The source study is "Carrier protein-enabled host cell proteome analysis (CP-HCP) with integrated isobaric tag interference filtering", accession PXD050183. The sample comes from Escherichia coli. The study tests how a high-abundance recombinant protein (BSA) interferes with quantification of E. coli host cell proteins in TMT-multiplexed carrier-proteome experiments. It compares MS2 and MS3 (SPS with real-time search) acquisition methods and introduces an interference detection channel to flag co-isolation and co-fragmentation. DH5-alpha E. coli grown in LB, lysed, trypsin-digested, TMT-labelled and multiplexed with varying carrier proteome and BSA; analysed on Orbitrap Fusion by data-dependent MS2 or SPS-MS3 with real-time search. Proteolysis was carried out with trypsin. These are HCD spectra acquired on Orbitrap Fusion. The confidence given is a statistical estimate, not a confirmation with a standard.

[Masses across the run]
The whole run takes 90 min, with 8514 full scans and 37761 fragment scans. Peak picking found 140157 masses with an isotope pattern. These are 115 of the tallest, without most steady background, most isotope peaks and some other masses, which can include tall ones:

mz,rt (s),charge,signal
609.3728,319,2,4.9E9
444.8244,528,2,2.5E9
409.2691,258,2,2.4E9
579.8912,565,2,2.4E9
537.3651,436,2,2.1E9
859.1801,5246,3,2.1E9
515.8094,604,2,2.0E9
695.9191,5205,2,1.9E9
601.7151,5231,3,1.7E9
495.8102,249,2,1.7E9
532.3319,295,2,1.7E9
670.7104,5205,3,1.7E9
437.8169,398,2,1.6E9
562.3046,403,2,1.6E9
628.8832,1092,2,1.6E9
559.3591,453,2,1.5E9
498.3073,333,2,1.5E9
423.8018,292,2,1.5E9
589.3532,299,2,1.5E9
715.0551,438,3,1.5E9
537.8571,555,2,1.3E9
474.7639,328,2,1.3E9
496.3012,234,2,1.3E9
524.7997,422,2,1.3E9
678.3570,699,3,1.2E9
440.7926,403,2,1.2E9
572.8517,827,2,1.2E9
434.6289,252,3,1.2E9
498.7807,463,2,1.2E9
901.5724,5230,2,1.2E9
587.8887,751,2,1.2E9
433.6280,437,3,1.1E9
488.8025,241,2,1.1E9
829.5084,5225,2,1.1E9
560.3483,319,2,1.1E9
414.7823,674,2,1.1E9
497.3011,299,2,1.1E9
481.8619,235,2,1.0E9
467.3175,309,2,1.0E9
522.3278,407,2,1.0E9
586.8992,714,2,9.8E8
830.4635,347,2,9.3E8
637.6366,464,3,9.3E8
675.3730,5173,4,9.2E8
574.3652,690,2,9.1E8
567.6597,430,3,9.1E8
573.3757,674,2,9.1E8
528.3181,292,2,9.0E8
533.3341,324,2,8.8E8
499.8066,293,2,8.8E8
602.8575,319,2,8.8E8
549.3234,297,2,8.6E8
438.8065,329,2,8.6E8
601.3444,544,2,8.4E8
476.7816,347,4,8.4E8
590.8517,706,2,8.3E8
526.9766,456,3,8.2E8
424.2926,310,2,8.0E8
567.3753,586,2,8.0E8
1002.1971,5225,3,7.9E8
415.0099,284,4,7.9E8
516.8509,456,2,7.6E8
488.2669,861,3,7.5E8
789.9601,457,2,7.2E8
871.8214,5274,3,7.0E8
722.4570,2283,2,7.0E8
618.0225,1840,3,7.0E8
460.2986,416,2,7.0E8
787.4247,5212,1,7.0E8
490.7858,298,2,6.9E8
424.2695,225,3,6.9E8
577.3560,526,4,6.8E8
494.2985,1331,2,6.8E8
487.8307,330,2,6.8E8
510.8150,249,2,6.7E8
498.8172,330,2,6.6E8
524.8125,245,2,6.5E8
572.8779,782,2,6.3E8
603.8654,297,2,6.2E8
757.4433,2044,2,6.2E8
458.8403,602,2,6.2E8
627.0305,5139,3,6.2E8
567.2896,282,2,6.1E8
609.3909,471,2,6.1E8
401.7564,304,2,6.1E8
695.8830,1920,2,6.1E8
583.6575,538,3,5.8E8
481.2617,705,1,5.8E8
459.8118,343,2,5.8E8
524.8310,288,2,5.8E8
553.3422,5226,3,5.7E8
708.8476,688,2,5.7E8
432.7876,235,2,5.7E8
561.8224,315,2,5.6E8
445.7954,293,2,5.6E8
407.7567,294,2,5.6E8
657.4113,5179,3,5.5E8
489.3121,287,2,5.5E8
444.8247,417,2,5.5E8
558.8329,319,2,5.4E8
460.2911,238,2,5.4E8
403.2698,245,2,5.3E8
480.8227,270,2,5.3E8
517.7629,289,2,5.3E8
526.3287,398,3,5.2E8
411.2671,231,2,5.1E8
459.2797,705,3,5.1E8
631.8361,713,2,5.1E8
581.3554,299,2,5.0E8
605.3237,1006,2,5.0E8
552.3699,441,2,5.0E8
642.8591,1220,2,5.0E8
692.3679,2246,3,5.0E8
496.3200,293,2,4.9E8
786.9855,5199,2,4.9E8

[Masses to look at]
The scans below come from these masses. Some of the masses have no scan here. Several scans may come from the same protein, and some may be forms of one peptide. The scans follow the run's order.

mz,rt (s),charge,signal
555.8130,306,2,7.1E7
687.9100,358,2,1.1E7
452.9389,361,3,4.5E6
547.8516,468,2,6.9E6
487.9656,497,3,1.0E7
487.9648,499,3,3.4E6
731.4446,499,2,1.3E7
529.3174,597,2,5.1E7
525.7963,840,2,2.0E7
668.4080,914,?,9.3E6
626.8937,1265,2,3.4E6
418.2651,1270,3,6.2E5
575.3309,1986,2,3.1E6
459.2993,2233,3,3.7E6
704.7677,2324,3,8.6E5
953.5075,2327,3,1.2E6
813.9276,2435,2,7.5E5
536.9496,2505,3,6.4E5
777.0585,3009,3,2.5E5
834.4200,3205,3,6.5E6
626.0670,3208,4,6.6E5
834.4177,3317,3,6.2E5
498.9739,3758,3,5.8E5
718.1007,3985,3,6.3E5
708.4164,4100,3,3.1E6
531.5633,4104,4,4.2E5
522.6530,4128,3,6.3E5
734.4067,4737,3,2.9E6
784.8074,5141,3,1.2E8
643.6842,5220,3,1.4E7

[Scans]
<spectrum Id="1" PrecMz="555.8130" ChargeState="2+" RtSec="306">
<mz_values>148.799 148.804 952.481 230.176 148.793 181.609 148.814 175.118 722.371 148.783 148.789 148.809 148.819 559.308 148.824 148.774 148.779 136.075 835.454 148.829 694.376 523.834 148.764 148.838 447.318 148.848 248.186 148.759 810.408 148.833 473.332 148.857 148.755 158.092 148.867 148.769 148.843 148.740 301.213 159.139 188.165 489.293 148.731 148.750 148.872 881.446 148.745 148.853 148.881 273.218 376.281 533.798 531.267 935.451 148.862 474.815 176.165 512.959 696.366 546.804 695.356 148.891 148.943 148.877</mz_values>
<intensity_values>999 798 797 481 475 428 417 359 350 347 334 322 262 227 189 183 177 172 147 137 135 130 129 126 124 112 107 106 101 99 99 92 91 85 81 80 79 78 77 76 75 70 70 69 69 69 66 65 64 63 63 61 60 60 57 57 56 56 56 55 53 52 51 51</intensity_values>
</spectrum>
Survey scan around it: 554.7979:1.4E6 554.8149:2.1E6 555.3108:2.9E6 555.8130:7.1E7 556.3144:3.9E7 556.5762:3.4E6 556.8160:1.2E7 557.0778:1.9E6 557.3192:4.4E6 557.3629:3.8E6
Rank 1: (+229.16)-ANSGYLTR 85%; alternatively something else 15%
Annotation: 136.075 -> immonium Y, 158.092 -> y1-17, 175.118 -> y1, 301.213 -> b1, 546.804 -> prec-18^2+, 559.308 -> b4, 694.376 -> a5, 696.366 -> y6, 722.371 -> b5, 810.408 -> y7, 835.454 -> b6

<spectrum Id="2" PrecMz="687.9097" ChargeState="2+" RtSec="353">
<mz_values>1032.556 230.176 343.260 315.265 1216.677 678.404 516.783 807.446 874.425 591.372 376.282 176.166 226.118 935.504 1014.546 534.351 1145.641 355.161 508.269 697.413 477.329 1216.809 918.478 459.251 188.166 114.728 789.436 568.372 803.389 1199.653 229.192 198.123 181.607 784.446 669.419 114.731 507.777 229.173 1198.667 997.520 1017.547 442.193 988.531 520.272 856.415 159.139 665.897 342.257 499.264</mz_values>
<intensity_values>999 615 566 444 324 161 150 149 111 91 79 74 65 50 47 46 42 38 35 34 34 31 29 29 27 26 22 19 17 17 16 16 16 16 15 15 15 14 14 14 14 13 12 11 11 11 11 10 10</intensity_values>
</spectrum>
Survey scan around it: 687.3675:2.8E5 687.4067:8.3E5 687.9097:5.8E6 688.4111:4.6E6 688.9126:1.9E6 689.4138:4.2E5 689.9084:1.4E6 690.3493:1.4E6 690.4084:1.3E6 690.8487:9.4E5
Rank 1: (+229.16)-IPQESGGTK(+229.16) 99%
Annotation: 198.123 -> PQ-28 internal, 226.118 -> PQ internal, 315.265 -> a1, 343.260 -> b1, 376.282 -> y1, 459.251 -> y7-18^2+, 477.329 -> y2, 507.777 -> y8-18^2+, 508.269 -> y8-17^2+, 516.783 -> y8^2+, 534.351 -> y3, 568.372 -> b3, 591.372 -> y4, 669.419 -> a4, 678.404 -> y5, 697.413 -> b4, 784.446 -> b5, 789.436 -> y6-18, 807.446 -> y6, 918.478 -> y7-17, 935.504 -> y7, 1014.546 -> y8-18, 1032.556 -> y8

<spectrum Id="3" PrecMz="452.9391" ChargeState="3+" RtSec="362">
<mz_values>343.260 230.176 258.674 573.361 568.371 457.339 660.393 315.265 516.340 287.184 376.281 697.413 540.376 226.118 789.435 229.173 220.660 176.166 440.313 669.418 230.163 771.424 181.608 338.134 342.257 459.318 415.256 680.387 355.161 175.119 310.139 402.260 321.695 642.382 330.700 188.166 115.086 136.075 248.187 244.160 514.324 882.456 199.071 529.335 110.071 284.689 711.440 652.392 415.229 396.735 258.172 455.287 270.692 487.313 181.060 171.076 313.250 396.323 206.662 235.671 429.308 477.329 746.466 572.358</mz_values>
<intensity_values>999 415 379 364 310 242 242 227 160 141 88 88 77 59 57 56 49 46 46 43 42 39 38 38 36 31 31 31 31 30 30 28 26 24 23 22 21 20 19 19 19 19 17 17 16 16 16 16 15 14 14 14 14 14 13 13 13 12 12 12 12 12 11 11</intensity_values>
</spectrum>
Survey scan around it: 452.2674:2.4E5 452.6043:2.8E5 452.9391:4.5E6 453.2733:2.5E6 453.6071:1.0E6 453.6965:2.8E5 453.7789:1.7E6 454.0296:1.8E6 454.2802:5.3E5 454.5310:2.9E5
Compared with scan 2, the neutral mass is about 18.01 Da lighter. Recurring here: scan 2's b1, b3, b4 and y1. Shifted by that mass: scan 2's y2 to 459.318, y3 to 516.340, y4 to 573.361, y5 to 660.393, y6 to 789.435.
Rank 1: (+229.16)-IPQESGGT(-18.01)K(+229.16) 85%; alternatively something else 15%
Annotation: 230.163 -> y2^2+, 258.674 -> y3^2+, 287.184 -> y4^2+, 315.265 -> a1, 321.695 -> y5-18^2+, 330.700 -> y5^2+, 343.260 -> b1, 376.281 -> y1, 440.313 -> b2, 459.318 -> y2, 516.340 -> y3, 540.376 -> a3, 568.371 -> b3, 573.361 -> y4, 642.382 -> y5-18, 660.393 -> y5, 669.418 -> a4, 680.387 -> b4-17, 697.413 -> b4, 771.424 -> y6-18, 789.435 -> y6

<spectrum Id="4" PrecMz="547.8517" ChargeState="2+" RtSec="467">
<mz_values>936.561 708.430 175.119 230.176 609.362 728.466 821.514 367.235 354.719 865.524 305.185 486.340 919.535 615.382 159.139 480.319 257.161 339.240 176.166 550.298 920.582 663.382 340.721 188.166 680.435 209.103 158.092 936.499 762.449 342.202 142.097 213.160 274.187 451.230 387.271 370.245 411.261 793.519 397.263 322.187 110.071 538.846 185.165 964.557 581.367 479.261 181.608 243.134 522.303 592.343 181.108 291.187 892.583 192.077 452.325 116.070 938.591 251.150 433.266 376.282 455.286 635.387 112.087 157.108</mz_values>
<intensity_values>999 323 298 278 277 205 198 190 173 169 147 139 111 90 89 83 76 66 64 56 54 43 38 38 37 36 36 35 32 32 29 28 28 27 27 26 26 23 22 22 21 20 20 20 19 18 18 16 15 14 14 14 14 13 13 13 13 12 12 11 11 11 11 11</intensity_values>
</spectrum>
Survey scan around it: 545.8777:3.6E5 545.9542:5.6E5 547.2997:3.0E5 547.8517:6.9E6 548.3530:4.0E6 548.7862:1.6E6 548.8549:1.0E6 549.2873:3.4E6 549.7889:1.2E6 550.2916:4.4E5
Rank 1: (+229.16)-HIEVIVR 98%
Annotation: 110.071 -> immonium H, 112.087 -> immonium R-17, 157.108 -> y1-18, 158.092 -> y1-17, 175.119 -> y1, 185.165 -> VI-28 internal, 213.160 -> VI internal, 243.134 -> IE internal, 257.161 -> y2-17, 274.187 -> y2, 339.240 -> a1, 342.202 -> IEV internal, 354.719 -> b4^2+, 367.235 -> b1, 370.245 -> y3-17, 387.271 -> y3, 411.261 -> b5^2+, 452.325 -> a2, 455.286 -> IEVI internal, 480.319 -> b2, 486.340 -> y4, 538.846 -> prec-18^2+, 581.367 -> a3, 609.362 -> b3, 615.382 -> y5, 680.435 -> a4, 708.430 -> b4, 728.466 -> y6, 793.519 -> a5, 821.514 -> b5, 892.583 -> a6, 920.582 -> b6

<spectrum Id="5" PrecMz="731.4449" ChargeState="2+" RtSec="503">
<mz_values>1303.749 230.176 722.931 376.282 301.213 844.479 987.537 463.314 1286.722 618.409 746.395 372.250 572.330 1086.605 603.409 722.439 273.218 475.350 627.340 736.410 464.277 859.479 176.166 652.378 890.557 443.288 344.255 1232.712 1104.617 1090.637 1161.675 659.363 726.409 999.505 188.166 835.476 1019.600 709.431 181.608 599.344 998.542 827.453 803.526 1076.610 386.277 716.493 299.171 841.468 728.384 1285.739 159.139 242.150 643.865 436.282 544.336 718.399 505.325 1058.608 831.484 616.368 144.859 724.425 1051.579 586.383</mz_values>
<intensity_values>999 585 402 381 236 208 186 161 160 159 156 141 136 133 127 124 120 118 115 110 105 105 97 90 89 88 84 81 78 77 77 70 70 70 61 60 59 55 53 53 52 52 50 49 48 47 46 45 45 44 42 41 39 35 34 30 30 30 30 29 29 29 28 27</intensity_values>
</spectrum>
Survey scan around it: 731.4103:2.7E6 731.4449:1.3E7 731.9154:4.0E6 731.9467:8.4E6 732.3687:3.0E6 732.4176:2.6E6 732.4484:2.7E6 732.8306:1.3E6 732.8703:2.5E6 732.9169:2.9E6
Rank 1: (+229.16)-AAAESSIQVK(+229.16) 99%
Annotation: 273.218 -> a1, 301.213 -> b1, 344.255 -> a2, 372.250 -> b2, 376.282 -> y1, 443.288 -> b3, 475.350 -> y2, 544.336 -> a4, 572.330 -> b4, 586.383 -> y3-17, 603.409 -> y3, 659.363 -> b5, 716.493 -> y4, 718.399 -> a6, 722.439 -> prec-18^2+, 722.931 -> prec-17^2+, 728.384 -> b6-18, 746.395 -> b6, 803.526 -> y5, 831.484 -> a7, 841.468 -> b7-18, 859.479 -> b7, 890.557 -> y6, 987.537 -> b8, 1019.600 -> y7, 1058.608 -> a9, 1086.605 -> b9, 1090.637 -> y8, 1161.675 -> y9
Likely co-fragmented peptide: (+229.16)-AYYVGTDSK(+229.16) (2+, m/z 731.41): 463.314 -> y2, 464.277 -> b2, 627.340 -> b3, 726.409 -> b4, 736.410 -> y5, 835.476 -> y6, 998.542 -> y7, 999.505 -> b7

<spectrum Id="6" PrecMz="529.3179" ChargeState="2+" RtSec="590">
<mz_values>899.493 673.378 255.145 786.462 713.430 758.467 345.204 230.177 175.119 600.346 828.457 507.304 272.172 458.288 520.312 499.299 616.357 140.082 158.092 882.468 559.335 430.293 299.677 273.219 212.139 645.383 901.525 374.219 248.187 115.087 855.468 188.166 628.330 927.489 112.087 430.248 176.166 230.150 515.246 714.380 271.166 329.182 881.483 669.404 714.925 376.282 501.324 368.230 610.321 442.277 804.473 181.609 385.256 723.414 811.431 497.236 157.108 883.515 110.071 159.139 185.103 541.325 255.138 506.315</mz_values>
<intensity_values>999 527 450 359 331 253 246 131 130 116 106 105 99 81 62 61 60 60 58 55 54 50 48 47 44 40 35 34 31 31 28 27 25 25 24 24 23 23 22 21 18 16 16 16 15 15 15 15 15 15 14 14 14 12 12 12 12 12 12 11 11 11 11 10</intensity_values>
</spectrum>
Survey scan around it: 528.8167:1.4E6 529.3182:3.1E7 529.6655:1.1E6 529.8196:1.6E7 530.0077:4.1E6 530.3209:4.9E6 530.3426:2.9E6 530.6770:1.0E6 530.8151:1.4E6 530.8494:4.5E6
Rank 1: (+229.16)-DITGGLPR 99%
Annotation: 112.087 -> immonium R-17, 157.108 -> y1-18, 158.092 -> y1-17, 175.119 -> y1, 255.145 -> y2-17, 272.172 -> y2, 329.182 -> ITGG internal, 345.204 -> b1, 368.230 -> y3-17, 385.256 -> y3, 430.293 -> a2, 442.277 -> y4, 458.288 -> b2, 499.299 -> y5, 520.312 -> prec-18^2+, 541.325 -> b3-18, 559.335 -> b3, 600.346 -> y6, 616.357 -> b4, 645.383 -> a5, 673.378 -> b5, 713.430 -> y7, 758.467 -> a6, 786.462 -> b6, 883.515 -> b7

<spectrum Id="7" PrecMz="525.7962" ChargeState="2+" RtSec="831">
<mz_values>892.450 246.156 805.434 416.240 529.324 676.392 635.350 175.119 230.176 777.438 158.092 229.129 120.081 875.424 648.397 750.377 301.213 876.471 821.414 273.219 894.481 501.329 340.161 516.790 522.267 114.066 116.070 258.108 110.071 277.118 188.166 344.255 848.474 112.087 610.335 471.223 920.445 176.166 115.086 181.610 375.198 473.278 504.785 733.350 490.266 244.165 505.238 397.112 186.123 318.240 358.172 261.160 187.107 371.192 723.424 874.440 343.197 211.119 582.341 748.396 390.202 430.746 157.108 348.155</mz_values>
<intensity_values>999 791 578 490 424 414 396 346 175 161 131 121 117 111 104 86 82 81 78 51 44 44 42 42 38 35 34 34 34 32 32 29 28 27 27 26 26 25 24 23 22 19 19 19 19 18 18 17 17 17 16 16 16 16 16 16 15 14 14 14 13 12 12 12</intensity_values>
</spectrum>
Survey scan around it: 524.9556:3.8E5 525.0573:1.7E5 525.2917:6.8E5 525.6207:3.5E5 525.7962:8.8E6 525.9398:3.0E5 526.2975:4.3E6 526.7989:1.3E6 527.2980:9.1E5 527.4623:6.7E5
Rank 1: (+229.16)-ADLFEAR 99%
Annotation: 112.087 -> immonium R-17, 120.081 -> immonium F, 157.108 -> y1-18, 158.092 -> y1-17, 175.119 -> y1, 229.129 -> y2-17, 246.156 -> y2, 261.160 -> LF internal, 277.118 -> FE internal, 348.155 -> FEA internal, 358.172 -> y3-17, 375.198 -> y3, 390.202 -> LFE internal, 505.238 -> y4-17, 516.790 -> prec-18^2+, 522.267 -> y4, 635.350 -> y5, 676.392 -> b4, 733.350 -> y6-17, 750.377 -> y6, 777.438 -> a5, 805.434 -> b5, 848.474 -> a6, 876.471 -> b6

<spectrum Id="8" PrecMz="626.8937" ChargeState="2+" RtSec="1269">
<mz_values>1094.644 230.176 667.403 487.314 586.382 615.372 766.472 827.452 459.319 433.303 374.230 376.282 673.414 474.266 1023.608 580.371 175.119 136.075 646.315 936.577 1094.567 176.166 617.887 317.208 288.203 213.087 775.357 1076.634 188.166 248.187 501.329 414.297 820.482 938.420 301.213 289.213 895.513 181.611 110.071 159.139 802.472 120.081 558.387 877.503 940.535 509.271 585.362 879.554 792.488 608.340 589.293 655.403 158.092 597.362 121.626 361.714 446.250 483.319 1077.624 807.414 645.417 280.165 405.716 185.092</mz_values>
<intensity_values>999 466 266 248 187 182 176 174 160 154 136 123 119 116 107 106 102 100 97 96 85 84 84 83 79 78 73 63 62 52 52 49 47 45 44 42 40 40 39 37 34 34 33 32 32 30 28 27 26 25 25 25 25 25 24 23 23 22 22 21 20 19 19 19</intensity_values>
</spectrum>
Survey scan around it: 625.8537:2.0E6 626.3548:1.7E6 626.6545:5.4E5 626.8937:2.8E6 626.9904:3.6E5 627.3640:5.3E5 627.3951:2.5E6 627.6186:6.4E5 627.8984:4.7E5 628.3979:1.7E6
Rank 1: (+229.16)-SGIVSFGK(+229.16) 99%
Annotation: 120.081 -> immonium F, 289.213 -> a1, 317.208 -> b1, 374.230 -> b2, 376.282 -> y1, 433.303 -> y2, 459.319 -> a3, 487.314 -> b3, 558.387 -> a4, 580.371 -> y3, 586.382 -> b4, 617.887 -> prec-18^2+, 645.417 -> a5, 655.403 -> b5-18, 667.403 -> y4, 673.414 -> b5, 766.472 -> y5, 792.488 -> a6, 802.472 -> b6-18, 820.482 -> b6, 877.503 -> b7, 879.554 -> y6, 936.577 -> y7

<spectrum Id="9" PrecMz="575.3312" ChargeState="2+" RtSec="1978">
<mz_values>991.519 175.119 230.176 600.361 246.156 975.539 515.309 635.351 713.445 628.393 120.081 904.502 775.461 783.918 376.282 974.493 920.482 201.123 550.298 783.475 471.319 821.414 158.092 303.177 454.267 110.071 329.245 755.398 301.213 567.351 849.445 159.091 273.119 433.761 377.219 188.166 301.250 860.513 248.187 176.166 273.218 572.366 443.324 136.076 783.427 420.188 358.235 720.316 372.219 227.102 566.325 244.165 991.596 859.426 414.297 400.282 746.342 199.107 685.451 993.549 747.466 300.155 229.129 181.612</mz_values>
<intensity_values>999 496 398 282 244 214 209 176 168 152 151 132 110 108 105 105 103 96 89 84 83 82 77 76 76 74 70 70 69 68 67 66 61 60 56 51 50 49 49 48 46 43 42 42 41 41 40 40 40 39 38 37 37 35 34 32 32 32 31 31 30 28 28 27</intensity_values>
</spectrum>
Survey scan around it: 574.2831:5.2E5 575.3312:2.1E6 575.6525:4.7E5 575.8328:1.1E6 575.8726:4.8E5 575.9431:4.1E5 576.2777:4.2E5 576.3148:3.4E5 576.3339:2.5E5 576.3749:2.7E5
Relative to scan 7, this peptide measures about 99.07 Da heavier. The peaks in common include that scan's y1, y2 and y5. Shifted by that mass: that scan's b4 to 775.461 (b5 here), b5 to 904.502 (b6 here), b6 to 975.539 (b7 here).
Rank 1: (+229.16)-VADLFEAR 99%
Annotation: 120.081 -> immonium F, 158.092 -> y1-17, 175.119 -> y1, 229.129 -> y2-17, 246.156 -> y2, 300.155 -> ADL internal, 329.245 -> b1, 400.282 -> b2, 515.309 -> b3, 566.325 -> prec-18^2+, 628.393 -> b4, 635.351 -> y5, 747.466 -> a5, 775.461 -> b5, 821.414 -> y7, 904.502 -> b6, 975.539 -> b7

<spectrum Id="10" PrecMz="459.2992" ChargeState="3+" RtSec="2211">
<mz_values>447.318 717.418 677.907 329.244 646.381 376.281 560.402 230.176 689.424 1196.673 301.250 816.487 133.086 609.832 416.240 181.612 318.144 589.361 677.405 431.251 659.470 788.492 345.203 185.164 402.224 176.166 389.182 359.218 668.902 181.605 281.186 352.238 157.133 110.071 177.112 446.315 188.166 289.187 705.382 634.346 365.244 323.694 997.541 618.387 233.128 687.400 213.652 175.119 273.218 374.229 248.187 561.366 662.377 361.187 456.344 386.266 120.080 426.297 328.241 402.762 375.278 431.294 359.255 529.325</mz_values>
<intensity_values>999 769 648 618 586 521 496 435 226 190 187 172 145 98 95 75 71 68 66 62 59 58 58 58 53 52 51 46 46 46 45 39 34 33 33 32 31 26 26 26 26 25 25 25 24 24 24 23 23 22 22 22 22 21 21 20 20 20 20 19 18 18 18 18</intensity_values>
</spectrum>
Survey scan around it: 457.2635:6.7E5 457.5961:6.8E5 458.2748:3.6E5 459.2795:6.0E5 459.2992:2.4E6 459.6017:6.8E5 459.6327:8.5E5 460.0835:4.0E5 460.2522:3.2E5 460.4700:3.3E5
Rank 1: (+229.16)-VPYGAVLAK(+229.16) 99%
Annotation: 301.250 -> a1, 329.244 -> b1, 359.255 -> y1-17, 376.281 -> y1, 426.297 -> b2, 447.318 -> y2, 560.402 -> y3, 561.366 -> a3, 589.361 -> b3, 618.387 -> a4, 646.381 -> b4, 659.470 -> y4, 689.424 -> a5, 717.418 -> b5, 788.492 -> a6, 816.487 -> b6

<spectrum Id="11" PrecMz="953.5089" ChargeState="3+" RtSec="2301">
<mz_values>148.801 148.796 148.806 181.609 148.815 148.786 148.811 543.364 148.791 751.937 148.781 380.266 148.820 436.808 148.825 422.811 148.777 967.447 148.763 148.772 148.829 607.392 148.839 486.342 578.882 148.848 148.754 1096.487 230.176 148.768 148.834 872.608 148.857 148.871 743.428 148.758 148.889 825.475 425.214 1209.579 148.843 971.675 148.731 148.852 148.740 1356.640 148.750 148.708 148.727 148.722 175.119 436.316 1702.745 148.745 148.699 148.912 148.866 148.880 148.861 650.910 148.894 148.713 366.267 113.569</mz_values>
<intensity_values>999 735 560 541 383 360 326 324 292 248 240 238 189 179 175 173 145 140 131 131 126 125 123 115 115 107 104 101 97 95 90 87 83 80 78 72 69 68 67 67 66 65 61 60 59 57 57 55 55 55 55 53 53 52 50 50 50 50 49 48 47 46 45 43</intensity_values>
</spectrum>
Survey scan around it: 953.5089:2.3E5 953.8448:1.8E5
Rank 1: (+229.16)-K(+229.16)ATIVNAGSSDFLEGEQVEYSR 99%
Annotation: 175.119 -> y1, 380.266 -> b3^2+, 425.214 -> y3, 436.808 -> b4^2+, 486.342 -> b5^2+, 543.364 -> b6^2+, 578.882 -> b7^2+, 607.392 -> b8^2+, 650.910 -> b9^2+, 743.428 -> b11-17^2+, 751.937 -> b11^2+, 825.475 -> b12^2+, 872.608 -> b4, 967.447 -> y8, 971.675 -> b5, 1096.487 -> y9, 1209.579 -> y10, 1356.640 -> y11, 1702.745 -> y15

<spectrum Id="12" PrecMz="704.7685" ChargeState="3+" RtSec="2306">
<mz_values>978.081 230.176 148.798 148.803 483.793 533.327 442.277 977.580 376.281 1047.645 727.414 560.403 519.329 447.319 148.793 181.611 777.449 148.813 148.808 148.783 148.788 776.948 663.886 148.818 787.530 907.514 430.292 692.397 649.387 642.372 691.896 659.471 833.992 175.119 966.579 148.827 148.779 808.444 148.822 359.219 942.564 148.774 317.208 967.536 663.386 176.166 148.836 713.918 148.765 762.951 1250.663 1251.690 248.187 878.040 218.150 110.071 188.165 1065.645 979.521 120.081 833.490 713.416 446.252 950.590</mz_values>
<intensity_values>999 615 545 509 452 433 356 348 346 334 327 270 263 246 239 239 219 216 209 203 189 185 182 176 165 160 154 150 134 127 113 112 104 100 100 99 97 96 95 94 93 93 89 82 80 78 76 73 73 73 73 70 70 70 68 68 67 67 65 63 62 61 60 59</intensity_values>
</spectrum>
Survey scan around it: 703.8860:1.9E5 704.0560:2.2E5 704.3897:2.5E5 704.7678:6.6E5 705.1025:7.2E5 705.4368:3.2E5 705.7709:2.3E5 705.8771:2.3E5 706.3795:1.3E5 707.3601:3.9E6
Against scan 10, this peptide measures about 736.41 Da heavier. The peaks in common include that scan's y1, y2, y3 and y4. Shifted by that mass: scan 10's b1 to 1065.645 (b5 here).
Rank 1: (+229.16)-ESYK(+229.16)VPYGAVLAK(+229.16) 99%
Annotation: 359.219 -> b1, 376.281 -> y1, 430.292 -> y2-17, 446.252 -> b2, 447.319 -> y2, 483.793 -> b4^2+, 533.327 -> b5^2+, 560.403 -> y3, 659.471 -> y4, 663.386 -> b7^2+, 691.896 -> b8^2+, 692.397 -> b8^2+ iso1, 727.414 -> b9^2+, 776.948 -> b10^2+, 777.449 -> b10^2+ iso1, 787.530 -> y6, 833.490 -> b11^2+, 833.992 -> b11^2+ iso1, 950.590 -> y7, 966.579 -> b4, 1047.645 -> y8, 1065.645 -> b5

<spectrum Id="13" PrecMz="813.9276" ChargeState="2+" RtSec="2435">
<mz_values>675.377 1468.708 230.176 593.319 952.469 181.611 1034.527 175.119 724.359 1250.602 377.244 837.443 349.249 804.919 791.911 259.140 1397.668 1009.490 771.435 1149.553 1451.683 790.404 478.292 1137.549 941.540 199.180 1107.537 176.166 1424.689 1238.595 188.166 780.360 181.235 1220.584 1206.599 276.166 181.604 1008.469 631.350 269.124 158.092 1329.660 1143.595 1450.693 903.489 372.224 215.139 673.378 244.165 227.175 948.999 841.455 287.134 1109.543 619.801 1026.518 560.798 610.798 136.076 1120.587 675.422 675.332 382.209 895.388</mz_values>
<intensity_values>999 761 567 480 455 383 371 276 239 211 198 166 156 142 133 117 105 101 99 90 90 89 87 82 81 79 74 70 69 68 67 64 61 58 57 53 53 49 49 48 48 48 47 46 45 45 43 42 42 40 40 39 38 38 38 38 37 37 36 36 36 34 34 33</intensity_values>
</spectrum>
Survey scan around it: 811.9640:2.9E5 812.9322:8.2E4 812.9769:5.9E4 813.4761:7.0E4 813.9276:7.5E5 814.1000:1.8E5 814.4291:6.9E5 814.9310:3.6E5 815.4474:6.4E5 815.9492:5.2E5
Rank 1: (+229.16)-FTDMIDGQTITR 99%
Annotation: 158.092 -> y1-17, 175.119 -> y1, 215.139 -> TI internal, 259.140 -> y2-17, 269.124 -> GQT-18 internal, 276.166 -> y2, 287.134 -> GQT internal, 349.249 -> a1, 372.224 -> y3-17, 377.244 -> b1, 478.292 -> b2, 593.319 -> b3, 675.377 -> y6, 724.359 -> b4, 790.404 -> y7, 804.919 -> prec-18^2+, 837.443 -> b5, 903.489 -> y8, 952.469 -> b6, 1009.490 -> b7, 1034.527 -> y9, 1137.549 -> b8, 1149.553 -> y10, 1220.584 -> b9-18, 1238.595 -> b9, 1250.602 -> y11

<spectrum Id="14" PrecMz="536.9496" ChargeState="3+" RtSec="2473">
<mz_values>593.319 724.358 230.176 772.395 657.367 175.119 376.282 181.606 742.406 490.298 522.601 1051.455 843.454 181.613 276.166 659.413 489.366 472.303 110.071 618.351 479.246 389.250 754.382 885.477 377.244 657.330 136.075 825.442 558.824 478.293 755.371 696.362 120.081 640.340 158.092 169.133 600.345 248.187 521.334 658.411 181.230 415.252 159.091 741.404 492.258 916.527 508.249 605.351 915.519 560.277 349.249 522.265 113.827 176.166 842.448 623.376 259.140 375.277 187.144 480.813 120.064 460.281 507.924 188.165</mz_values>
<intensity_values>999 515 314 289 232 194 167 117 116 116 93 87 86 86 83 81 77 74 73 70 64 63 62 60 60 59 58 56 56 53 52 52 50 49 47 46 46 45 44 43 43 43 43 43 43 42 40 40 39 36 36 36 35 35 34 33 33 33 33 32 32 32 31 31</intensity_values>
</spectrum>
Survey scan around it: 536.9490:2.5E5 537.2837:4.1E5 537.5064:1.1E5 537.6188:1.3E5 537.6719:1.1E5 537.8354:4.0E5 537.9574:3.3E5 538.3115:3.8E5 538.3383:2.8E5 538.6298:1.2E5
Rank 1: not identified

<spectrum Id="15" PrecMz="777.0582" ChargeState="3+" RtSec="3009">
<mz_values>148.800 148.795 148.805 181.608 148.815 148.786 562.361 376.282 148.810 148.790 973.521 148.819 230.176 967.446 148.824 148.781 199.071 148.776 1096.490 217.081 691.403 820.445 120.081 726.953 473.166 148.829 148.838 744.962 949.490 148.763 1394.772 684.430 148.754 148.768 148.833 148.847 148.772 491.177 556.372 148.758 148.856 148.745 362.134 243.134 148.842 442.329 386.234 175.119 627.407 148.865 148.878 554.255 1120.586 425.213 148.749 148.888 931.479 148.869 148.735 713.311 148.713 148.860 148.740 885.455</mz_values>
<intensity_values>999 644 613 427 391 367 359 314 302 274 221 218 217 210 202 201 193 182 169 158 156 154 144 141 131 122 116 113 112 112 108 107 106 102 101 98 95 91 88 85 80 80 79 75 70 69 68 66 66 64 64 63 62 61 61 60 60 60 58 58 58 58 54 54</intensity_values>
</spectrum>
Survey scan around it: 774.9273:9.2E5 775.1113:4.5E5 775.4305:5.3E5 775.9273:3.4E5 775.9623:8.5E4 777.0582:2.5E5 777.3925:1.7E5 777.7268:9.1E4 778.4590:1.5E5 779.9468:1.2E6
Relative to scan 11, this peptide measures about 529.35 Da lighter. Recurring here: scan 11's y1, y3, y8 and y9. Moved by the same mass: scan 11's b5 to 442.329 (b2 here).
Rank 1: (+229.16)-IVNAGSSDFLEGEQVEYSR 90%
Annotation: 120.081 -> immonium F, 175.119 -> y1, 425.213 -> y3, 442.329 -> b2, 554.255 -> y4, 556.372 -> b3, 627.407 -> b4, 684.430 -> b5, 967.446 -> y8, 973.521 -> b8, 1096.490 -> y9, 1120.586 -> b9

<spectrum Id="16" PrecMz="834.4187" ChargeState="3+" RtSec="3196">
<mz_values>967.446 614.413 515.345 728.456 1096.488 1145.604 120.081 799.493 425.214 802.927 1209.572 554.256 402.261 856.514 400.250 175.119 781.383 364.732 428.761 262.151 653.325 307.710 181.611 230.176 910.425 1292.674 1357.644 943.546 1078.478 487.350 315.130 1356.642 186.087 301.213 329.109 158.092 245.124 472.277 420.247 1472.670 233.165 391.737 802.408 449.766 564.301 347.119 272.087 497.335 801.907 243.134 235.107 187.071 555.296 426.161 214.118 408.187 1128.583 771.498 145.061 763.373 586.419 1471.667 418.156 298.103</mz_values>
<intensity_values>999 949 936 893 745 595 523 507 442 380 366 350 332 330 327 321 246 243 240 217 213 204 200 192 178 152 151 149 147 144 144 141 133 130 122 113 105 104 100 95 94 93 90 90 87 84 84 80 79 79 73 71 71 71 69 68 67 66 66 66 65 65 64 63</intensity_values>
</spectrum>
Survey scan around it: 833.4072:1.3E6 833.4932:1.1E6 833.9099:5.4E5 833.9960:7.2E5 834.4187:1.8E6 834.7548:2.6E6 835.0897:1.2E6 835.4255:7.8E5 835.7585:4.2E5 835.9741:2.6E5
Relative to scan 15, the neutral mass is about 172.08 Da heavier. Recurring here: that scan's y1, y3, y4, y8 and y9. Moved by the same mass: scan 15's b2 to 614.413 (b4 here), b3 to 728.456 (b5 here), b4 to 799.493 (b6 here), b5 to 856.514 (b7 here), b8 to 1145.604 (b10 here).
Rank 1: (+229.16)-ATIVNAGSSDFLEGEQVEYSR 99%
Annotation: 120.081 -> immonium F, 145.061 -> GS internal, 158.092 -> y1-17, 175.119 -> y1, 186.087 -> NA internal, 187.071 -> EG internal, 214.118 -> VN internal, 243.134 -> LE internal, 245.124 -> y2-17, 262.151 -> y2, 315.130 -> GEQ internal, 347.119 -> GSSD internal, 408.187 -> y3-17, 425.214 -> y3, 554.256 -> y4, 614.413 -> b4, 653.325 -> y5, 728.456 -> b5, 763.373 -> y6-18, 781.383 -> y6, 799.493 -> b6, 856.514 -> b7, 910.425 -> y7, 943.546 -> b8, 967.446 -> y8, 1078.478 -> y9-18, 1096.488 -> y9, 1145.604 -> b10, 1209.572 -> y10, 1292.674 -> b11, 1356.642 -> y11, 1357.644 -> y11 iso1, 1471.667 -> y12, 1472.670 -> y12 iso1

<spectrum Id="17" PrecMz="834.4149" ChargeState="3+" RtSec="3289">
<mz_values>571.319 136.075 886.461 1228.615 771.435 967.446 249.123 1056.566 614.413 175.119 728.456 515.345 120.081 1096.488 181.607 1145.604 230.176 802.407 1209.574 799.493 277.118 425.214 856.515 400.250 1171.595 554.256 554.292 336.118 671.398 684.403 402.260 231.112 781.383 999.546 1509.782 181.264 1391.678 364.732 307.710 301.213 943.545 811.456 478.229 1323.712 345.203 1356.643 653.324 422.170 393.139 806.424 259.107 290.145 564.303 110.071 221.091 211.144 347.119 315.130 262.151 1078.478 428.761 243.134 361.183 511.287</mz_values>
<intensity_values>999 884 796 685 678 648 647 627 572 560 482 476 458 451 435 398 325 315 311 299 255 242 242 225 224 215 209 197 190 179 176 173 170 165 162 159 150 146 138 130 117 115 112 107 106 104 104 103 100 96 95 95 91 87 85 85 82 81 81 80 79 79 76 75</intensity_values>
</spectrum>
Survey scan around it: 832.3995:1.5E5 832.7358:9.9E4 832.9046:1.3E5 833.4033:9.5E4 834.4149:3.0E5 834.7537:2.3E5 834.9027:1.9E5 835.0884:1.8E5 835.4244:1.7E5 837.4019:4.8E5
Same precursor as scan 16, but 2 min later. Shared peaks include scan 16's y3, y4, y5, y6, y8, y9, y10 and y11.
Rank 1: (+229.16)-ATIVNAGSSDFLEGEQVEYSR 90%
Annotation: 120.081 -> immonium F, 136.075 -> immonium Y, 175.119 -> y1, 243.134 -> LE internal, 262.151 -> y2, 301.213 -> b1, 315.130 -> GEQ internal, 347.119 -> GSSD internal, 402.260 -> b2, 425.214 -> y3, 515.345 -> b3, 554.256 -> y4, 614.413 -> b4, 653.324 -> y5, 728.456 -> b5, 781.383 -> y6, 799.493 -> b6, 856.515 -> b7, 943.545 -> b8, 967.446 -> y8, 1078.478 -> y9-18, 1096.488 -> y9, 1145.604 -> b10, 1209.574 -> y10, 1356.643 -> y11

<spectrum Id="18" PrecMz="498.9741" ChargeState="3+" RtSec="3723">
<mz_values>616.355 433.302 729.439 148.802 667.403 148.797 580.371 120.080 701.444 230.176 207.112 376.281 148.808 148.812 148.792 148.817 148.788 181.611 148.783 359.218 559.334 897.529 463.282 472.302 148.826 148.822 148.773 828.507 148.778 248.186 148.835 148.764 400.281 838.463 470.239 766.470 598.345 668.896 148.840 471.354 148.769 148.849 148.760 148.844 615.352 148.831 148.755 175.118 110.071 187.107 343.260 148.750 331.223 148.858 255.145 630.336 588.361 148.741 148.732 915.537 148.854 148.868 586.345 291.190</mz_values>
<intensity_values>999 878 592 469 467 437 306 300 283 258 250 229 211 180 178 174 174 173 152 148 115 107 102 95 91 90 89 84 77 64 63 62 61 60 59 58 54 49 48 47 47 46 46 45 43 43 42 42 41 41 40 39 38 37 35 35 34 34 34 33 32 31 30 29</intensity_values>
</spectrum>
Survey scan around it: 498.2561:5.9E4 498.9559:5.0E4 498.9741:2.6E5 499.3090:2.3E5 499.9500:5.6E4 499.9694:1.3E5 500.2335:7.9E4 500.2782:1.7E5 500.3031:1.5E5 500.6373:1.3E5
Compared with scan 8, this peptide measures about 242.13 Da heavier. The peaks in common include that scan's y1, y2, y3, y4 and y5. Shifted by that mass: scan 8's b1 to 559.334 (b3 here), b2 to 616.355 (b4 here), b3 to 729.439 (b5 here), b4 to 828.507 (b6 here), b5 to 915.537 (b7 here).
Rank 1: (+229.16)-EISGIVSFGK(+229.16) 99%
Annotation: 120.080 -> immonium F, 331.223 -> a1, 359.218 -> b1, 376.281 -> y1, 433.302 -> y2, 472.302 -> b2, 559.334 -> b3, 580.371 -> y3, 588.361 -> a4, 598.345 -> b4-18, 616.355 -> b4, 667.403 -> y4, 701.444 -> a5, 729.439 -> b5, 766.470 -> y5, 828.507 -> b6, 897.529 -> b7-18, 915.537 -> b7

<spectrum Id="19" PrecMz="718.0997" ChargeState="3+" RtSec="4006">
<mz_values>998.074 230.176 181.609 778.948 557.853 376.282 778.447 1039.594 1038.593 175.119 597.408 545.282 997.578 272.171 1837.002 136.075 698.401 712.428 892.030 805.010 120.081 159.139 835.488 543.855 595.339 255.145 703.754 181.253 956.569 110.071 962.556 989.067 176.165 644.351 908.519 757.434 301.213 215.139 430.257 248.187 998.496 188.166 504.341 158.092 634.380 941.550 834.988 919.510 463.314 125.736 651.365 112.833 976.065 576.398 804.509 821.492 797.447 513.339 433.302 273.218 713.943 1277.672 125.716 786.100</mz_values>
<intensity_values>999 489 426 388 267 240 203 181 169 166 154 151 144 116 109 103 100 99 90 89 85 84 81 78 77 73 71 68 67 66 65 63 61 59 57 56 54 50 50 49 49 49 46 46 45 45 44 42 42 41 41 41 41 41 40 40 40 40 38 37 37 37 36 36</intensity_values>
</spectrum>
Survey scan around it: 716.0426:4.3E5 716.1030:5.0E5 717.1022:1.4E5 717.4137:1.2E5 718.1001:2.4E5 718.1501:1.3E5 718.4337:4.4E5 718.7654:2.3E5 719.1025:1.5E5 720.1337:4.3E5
Rank 1: (+229.16)-AEDVLK(+229.16)PGTADILVPR 99%
Annotation: 158.092 -> y1-17, 175.119 -> y1, 255.145 -> y2-17, 272.171 -> y2, 273.218 -> a1, 301.213 -> b1, 430.257 -> b2, 545.282 -> b3, 557.853 -> b6^2+, 597.408 -> y5, 644.351 -> b4, 712.428 -> y6, 757.434 -> b5, 778.447 -> b11^2+, 804.509 -> y13^2+, 834.988 -> b12^2+, 835.488 -> b12^2+ iso1, 941.550 -> y9, 1038.593 -> y10, 1039.594 -> y10 iso1

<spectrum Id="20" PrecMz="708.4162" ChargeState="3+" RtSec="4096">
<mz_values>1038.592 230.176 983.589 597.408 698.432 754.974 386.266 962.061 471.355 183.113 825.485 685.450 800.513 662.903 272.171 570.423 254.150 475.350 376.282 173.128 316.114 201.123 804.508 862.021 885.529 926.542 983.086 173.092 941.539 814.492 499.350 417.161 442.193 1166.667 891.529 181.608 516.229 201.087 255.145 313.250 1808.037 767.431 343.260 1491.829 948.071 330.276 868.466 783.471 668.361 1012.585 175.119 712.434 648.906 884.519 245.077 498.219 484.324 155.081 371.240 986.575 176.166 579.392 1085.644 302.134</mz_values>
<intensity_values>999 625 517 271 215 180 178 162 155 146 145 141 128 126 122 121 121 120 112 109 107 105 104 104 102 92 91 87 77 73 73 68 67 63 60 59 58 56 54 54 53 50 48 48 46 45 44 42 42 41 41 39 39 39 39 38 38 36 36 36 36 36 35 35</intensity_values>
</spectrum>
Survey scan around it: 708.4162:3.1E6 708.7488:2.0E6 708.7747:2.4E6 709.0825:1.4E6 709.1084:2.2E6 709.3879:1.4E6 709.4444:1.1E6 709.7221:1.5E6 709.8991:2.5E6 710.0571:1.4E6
Compared with scan 19, the neutral mass is about 29.05 Da lighter. Recurring here: scan 19's y1, y2, y5, y6, y9, y10 and y13^2+. Shifted by that mass: scan 19's b3 to 516.229 (b5 here).
Rank 1: VTAEDVLK(+229.16)PGTADILVPR 99%
Annotation: 155.081 -> PG internal, 173.092 -> TA internal, 173.128 -> a2, 175.119 -> y1, 183.113 -> b2-18, 201.087 -> AE internal, 201.123 -> b2, 245.077 -> ED internal, 254.150 -> b3-18, 255.145 -> y2-17, 272.171 -> y2, 302.134 -> TAE internal, 316.114 -> AED internal, 371.240 -> y3, 417.161 -> TAED internal, 442.193 -> PGTAD internal, 484.324 -> y4, 498.219 -> b5-18, 516.229 -> b5, 597.408 -> y5, 698.432 -> y11^2+, 712.434 -> y6, 754.974 -> y12^2+, 783.471 -> y7, 804.508 -> y13^2+, 862.021 -> y14^2+, 884.519 -> y8, 926.542 -> b16^2+, 941.539 -> y9, 962.061 -> y16^2+, 1012.585 -> y17^2+, 1038.592 -> y10, 1085.644 -> b8

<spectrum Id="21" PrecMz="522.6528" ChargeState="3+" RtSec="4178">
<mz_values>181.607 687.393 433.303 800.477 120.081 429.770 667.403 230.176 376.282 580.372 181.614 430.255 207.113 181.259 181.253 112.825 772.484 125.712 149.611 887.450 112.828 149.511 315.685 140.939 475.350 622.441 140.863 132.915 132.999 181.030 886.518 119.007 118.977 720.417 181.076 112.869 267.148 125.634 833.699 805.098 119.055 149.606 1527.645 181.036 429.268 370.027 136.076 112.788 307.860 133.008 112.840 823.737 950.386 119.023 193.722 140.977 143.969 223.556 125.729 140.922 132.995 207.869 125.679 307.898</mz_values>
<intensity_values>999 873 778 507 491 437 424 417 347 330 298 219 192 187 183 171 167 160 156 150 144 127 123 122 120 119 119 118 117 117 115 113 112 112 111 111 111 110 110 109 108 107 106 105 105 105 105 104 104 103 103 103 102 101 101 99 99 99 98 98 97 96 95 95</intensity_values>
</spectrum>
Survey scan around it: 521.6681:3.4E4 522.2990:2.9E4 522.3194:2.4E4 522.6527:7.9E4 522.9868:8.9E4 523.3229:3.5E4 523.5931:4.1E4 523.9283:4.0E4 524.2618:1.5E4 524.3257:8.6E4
Compared with scan 18, this peptide measures about 71.04 Da heavier. Recurring here: that scan's y1, y2, y3 and y4. Shifted by that mass: that scan's b1 to 430.255 (b2 here), b4 to 687.393 (b5 here), b5 to 800.477 (b6 here).
Rank 1: (+229.16)-AEISGIVSFGK(+229.16) 99%
Annotation: 120.081 -> immonium F, 376.282 -> y1, 430.255 -> b2, 433.303 -> y2, 580.372 -> y3, 667.403 -> y4, 687.393 -> b5, 772.484 -> a6, 800.477 -> b6

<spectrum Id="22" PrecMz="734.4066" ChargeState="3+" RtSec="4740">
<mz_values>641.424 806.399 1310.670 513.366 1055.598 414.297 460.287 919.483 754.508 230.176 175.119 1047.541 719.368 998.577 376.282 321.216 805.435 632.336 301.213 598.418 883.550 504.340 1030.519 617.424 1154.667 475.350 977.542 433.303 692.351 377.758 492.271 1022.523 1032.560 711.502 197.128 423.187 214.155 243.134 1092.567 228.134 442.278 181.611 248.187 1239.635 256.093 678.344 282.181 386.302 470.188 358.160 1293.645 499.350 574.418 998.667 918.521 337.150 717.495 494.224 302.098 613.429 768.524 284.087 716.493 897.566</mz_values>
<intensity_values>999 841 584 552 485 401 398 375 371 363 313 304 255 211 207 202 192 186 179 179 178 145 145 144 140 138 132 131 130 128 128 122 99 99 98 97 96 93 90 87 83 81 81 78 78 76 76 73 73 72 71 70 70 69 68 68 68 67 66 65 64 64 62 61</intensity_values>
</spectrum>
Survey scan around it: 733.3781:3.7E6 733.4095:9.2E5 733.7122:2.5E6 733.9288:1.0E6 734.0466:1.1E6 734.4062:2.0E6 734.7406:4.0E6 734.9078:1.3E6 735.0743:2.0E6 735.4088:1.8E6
Rank 1: (+229.16)-AIVQLEDGVQISSGDTLAR 99%
Annotation: 175.119 -> y1, 228.134 -> VQ internal, 243.134 -> LE internal, 284.087 -> EDG-18 internal, 301.213 -> b1, 302.098 -> EDG internal, 358.160 -> LED internal, 386.302 -> a2, 414.297 -> b2, 442.278 -> y4-18, 460.287 -> y4, 513.366 -> b3, 613.429 -> a4, 632.336 -> y6, 641.424 -> b4, 719.368 -> y7, 754.508 -> b5, 806.399 -> y8, 883.550 -> b6, 919.483 -> y9, 998.577 -> b7, 1030.519 -> y10-17, 1047.541 -> y10, 1055.598 -> b8, 1154.667 -> b9

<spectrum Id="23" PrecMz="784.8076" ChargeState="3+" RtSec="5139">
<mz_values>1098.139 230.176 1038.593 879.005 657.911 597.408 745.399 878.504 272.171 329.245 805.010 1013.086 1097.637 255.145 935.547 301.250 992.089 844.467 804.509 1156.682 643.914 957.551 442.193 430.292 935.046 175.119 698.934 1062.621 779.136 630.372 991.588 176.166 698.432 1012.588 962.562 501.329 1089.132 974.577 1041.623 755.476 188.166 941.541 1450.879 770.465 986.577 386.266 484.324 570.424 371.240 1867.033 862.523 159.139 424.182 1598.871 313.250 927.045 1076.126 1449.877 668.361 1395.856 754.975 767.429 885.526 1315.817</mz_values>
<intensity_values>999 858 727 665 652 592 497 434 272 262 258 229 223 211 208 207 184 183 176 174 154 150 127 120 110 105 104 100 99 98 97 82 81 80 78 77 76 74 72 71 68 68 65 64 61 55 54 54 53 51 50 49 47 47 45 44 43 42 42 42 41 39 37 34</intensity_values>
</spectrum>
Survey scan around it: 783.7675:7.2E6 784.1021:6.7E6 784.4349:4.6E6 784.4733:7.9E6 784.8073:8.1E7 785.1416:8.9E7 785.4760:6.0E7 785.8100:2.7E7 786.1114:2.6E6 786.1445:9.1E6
Against scan 20, this peptide measures about 229.17 Da heavier. The peaks in common include scan 20's y4, y5, y9, y10, y11^2+, y12^2+, y13^2+ and y17^2+. Shifted by that mass: scan 20's b2 to 430.292, b5 to 745.399.
Rank 1: (+229.16)-VTAEDVLK(+229.16)PGTADILVPR 99%
Annotation: 175.119 -> y1, 255.145 -> y2-17, 272.171 -> y2, 329.245 -> b1, 371.240 -> y3, 430.292 -> b2, 442.193 -> PGTAD internal, 484.324 -> y4, 501.329 -> b3, 570.424 -> VLK(+229.16) internal, 597.408 -> y5, 630.372 -> b4, 657.911 -> b8^2+, 698.432 -> y11^2+, 698.934 -> y11^2+ iso1, 745.399 -> b5, 754.975 -> y12^2+, 755.476 -> y12^2+ iso1, 779.136 -> prec-17^3+, 804.509 -> y13^2+, 805.010 -> y13^2+ iso1, 844.467 -> b6, 878.504 -> b13^2+, 879.005 -> b13^2+ iso1, 935.046 -> b14^2+, 935.547 -> b14^2+ iso1, 941.541 -> y9, 957.551 -> b7, 991.588 -> b15^2+, 992.089 -> b15^2+ iso1, 1012.588 -> y17^2+, 1038.593 -> y10, 1395.856 -> y11, 1450.879 -> b10-18

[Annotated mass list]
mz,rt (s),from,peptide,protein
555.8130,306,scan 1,(+229.16)-ANSGYLTR,rpoC
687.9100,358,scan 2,(+229.16)-IPQESGGTK(+229.16),rpoC
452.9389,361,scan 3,(+229.16)-IPQESGGT(-18.01)K(+229.16),rpoC
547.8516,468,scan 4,(+229.16)-HIEVIVR,rpoC
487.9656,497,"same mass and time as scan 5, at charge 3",(+229.16)-AAAESSIQVK(+229.16),rpoC
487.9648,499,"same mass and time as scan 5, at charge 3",(+229.16)-AAAESSIQVK(+229.16),rpoC
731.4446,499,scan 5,(+229.16)-AAAESSIQVK(+229.16),rpoC
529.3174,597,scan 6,(+229.16)-DITGGLPR,rpoC
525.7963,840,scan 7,(+229.16)-ADLFEAR,rpoC
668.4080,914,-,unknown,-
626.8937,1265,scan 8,(+229.16)-SGIVSFGK(+229.16),rpoC
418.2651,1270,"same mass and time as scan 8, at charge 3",(+229.16)-SGIVSFGK(+229.16),rpoC
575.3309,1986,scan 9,(+229.16)-VADLFEAR,rpoC
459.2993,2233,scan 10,(+229.16)-VPYGAVLAK(+229.16),rpoC
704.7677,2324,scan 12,(+229.16)-ESYK(+229.16)VPYGAVLAK(+229.16),rpoC
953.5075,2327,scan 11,(+229.16)-K(+229.16)ATIVNAGSSDFLEGEQVEYSR,rpoC
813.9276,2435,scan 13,(+229.16)-FTDMIDGQTITR,rpoC
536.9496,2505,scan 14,unknown,-
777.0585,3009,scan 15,(+229.16)-IVNAGSSDFLEGEQVEYSR,rpoC
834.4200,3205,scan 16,(+229.16)-ATIVNAGSSDFLEGEQVEYSR,rpoC
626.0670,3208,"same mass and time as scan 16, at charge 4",(+229.16)-ATIVNAGSSDFLEGEQVEYSR,rpoC
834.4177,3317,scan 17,(+229.16)-ATIVNAGSSDFLEGEQVEYSR,rpoC
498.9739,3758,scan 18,(+229.16)-EISGIVSFGK(+229.16),rpoC
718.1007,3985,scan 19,(+229.16)-AEDVLK(+229.16)PGTADILVPR,rpoC
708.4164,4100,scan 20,VTAEDVLK(+229.16)PGTADILVPR,rpoC
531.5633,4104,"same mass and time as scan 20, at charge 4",VTAEDVLK(+229.16)PGTADILVPR,rpoC
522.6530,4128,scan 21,(+229.16)-AEISGIVSFGK(+229.16),rpoC
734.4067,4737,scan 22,(+229.16)-AIVQLEDGVQISSGDTLAR,rpoC
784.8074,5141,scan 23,(+229.16)-VTAEDVLK(+229.16)PGTADILVPR,rpoC
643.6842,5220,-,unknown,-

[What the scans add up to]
- Scans 1, 2, 3, 4, 5, 6, 7, 8, 9, 10, 11, 12, 13, 15, 16, 17, 18, 19, 20, 21, 22 and 23: 19 peptides of DNA-directed RNA polymerase subunit beta' (rpoC, P0A8T8). These scans cover residues 791-798, 843-860, 944-953, 993-1005, 1037-1048, 1105-1148, 1157-1167, 1252-1258 and 1263-1284 of its 1407 residues.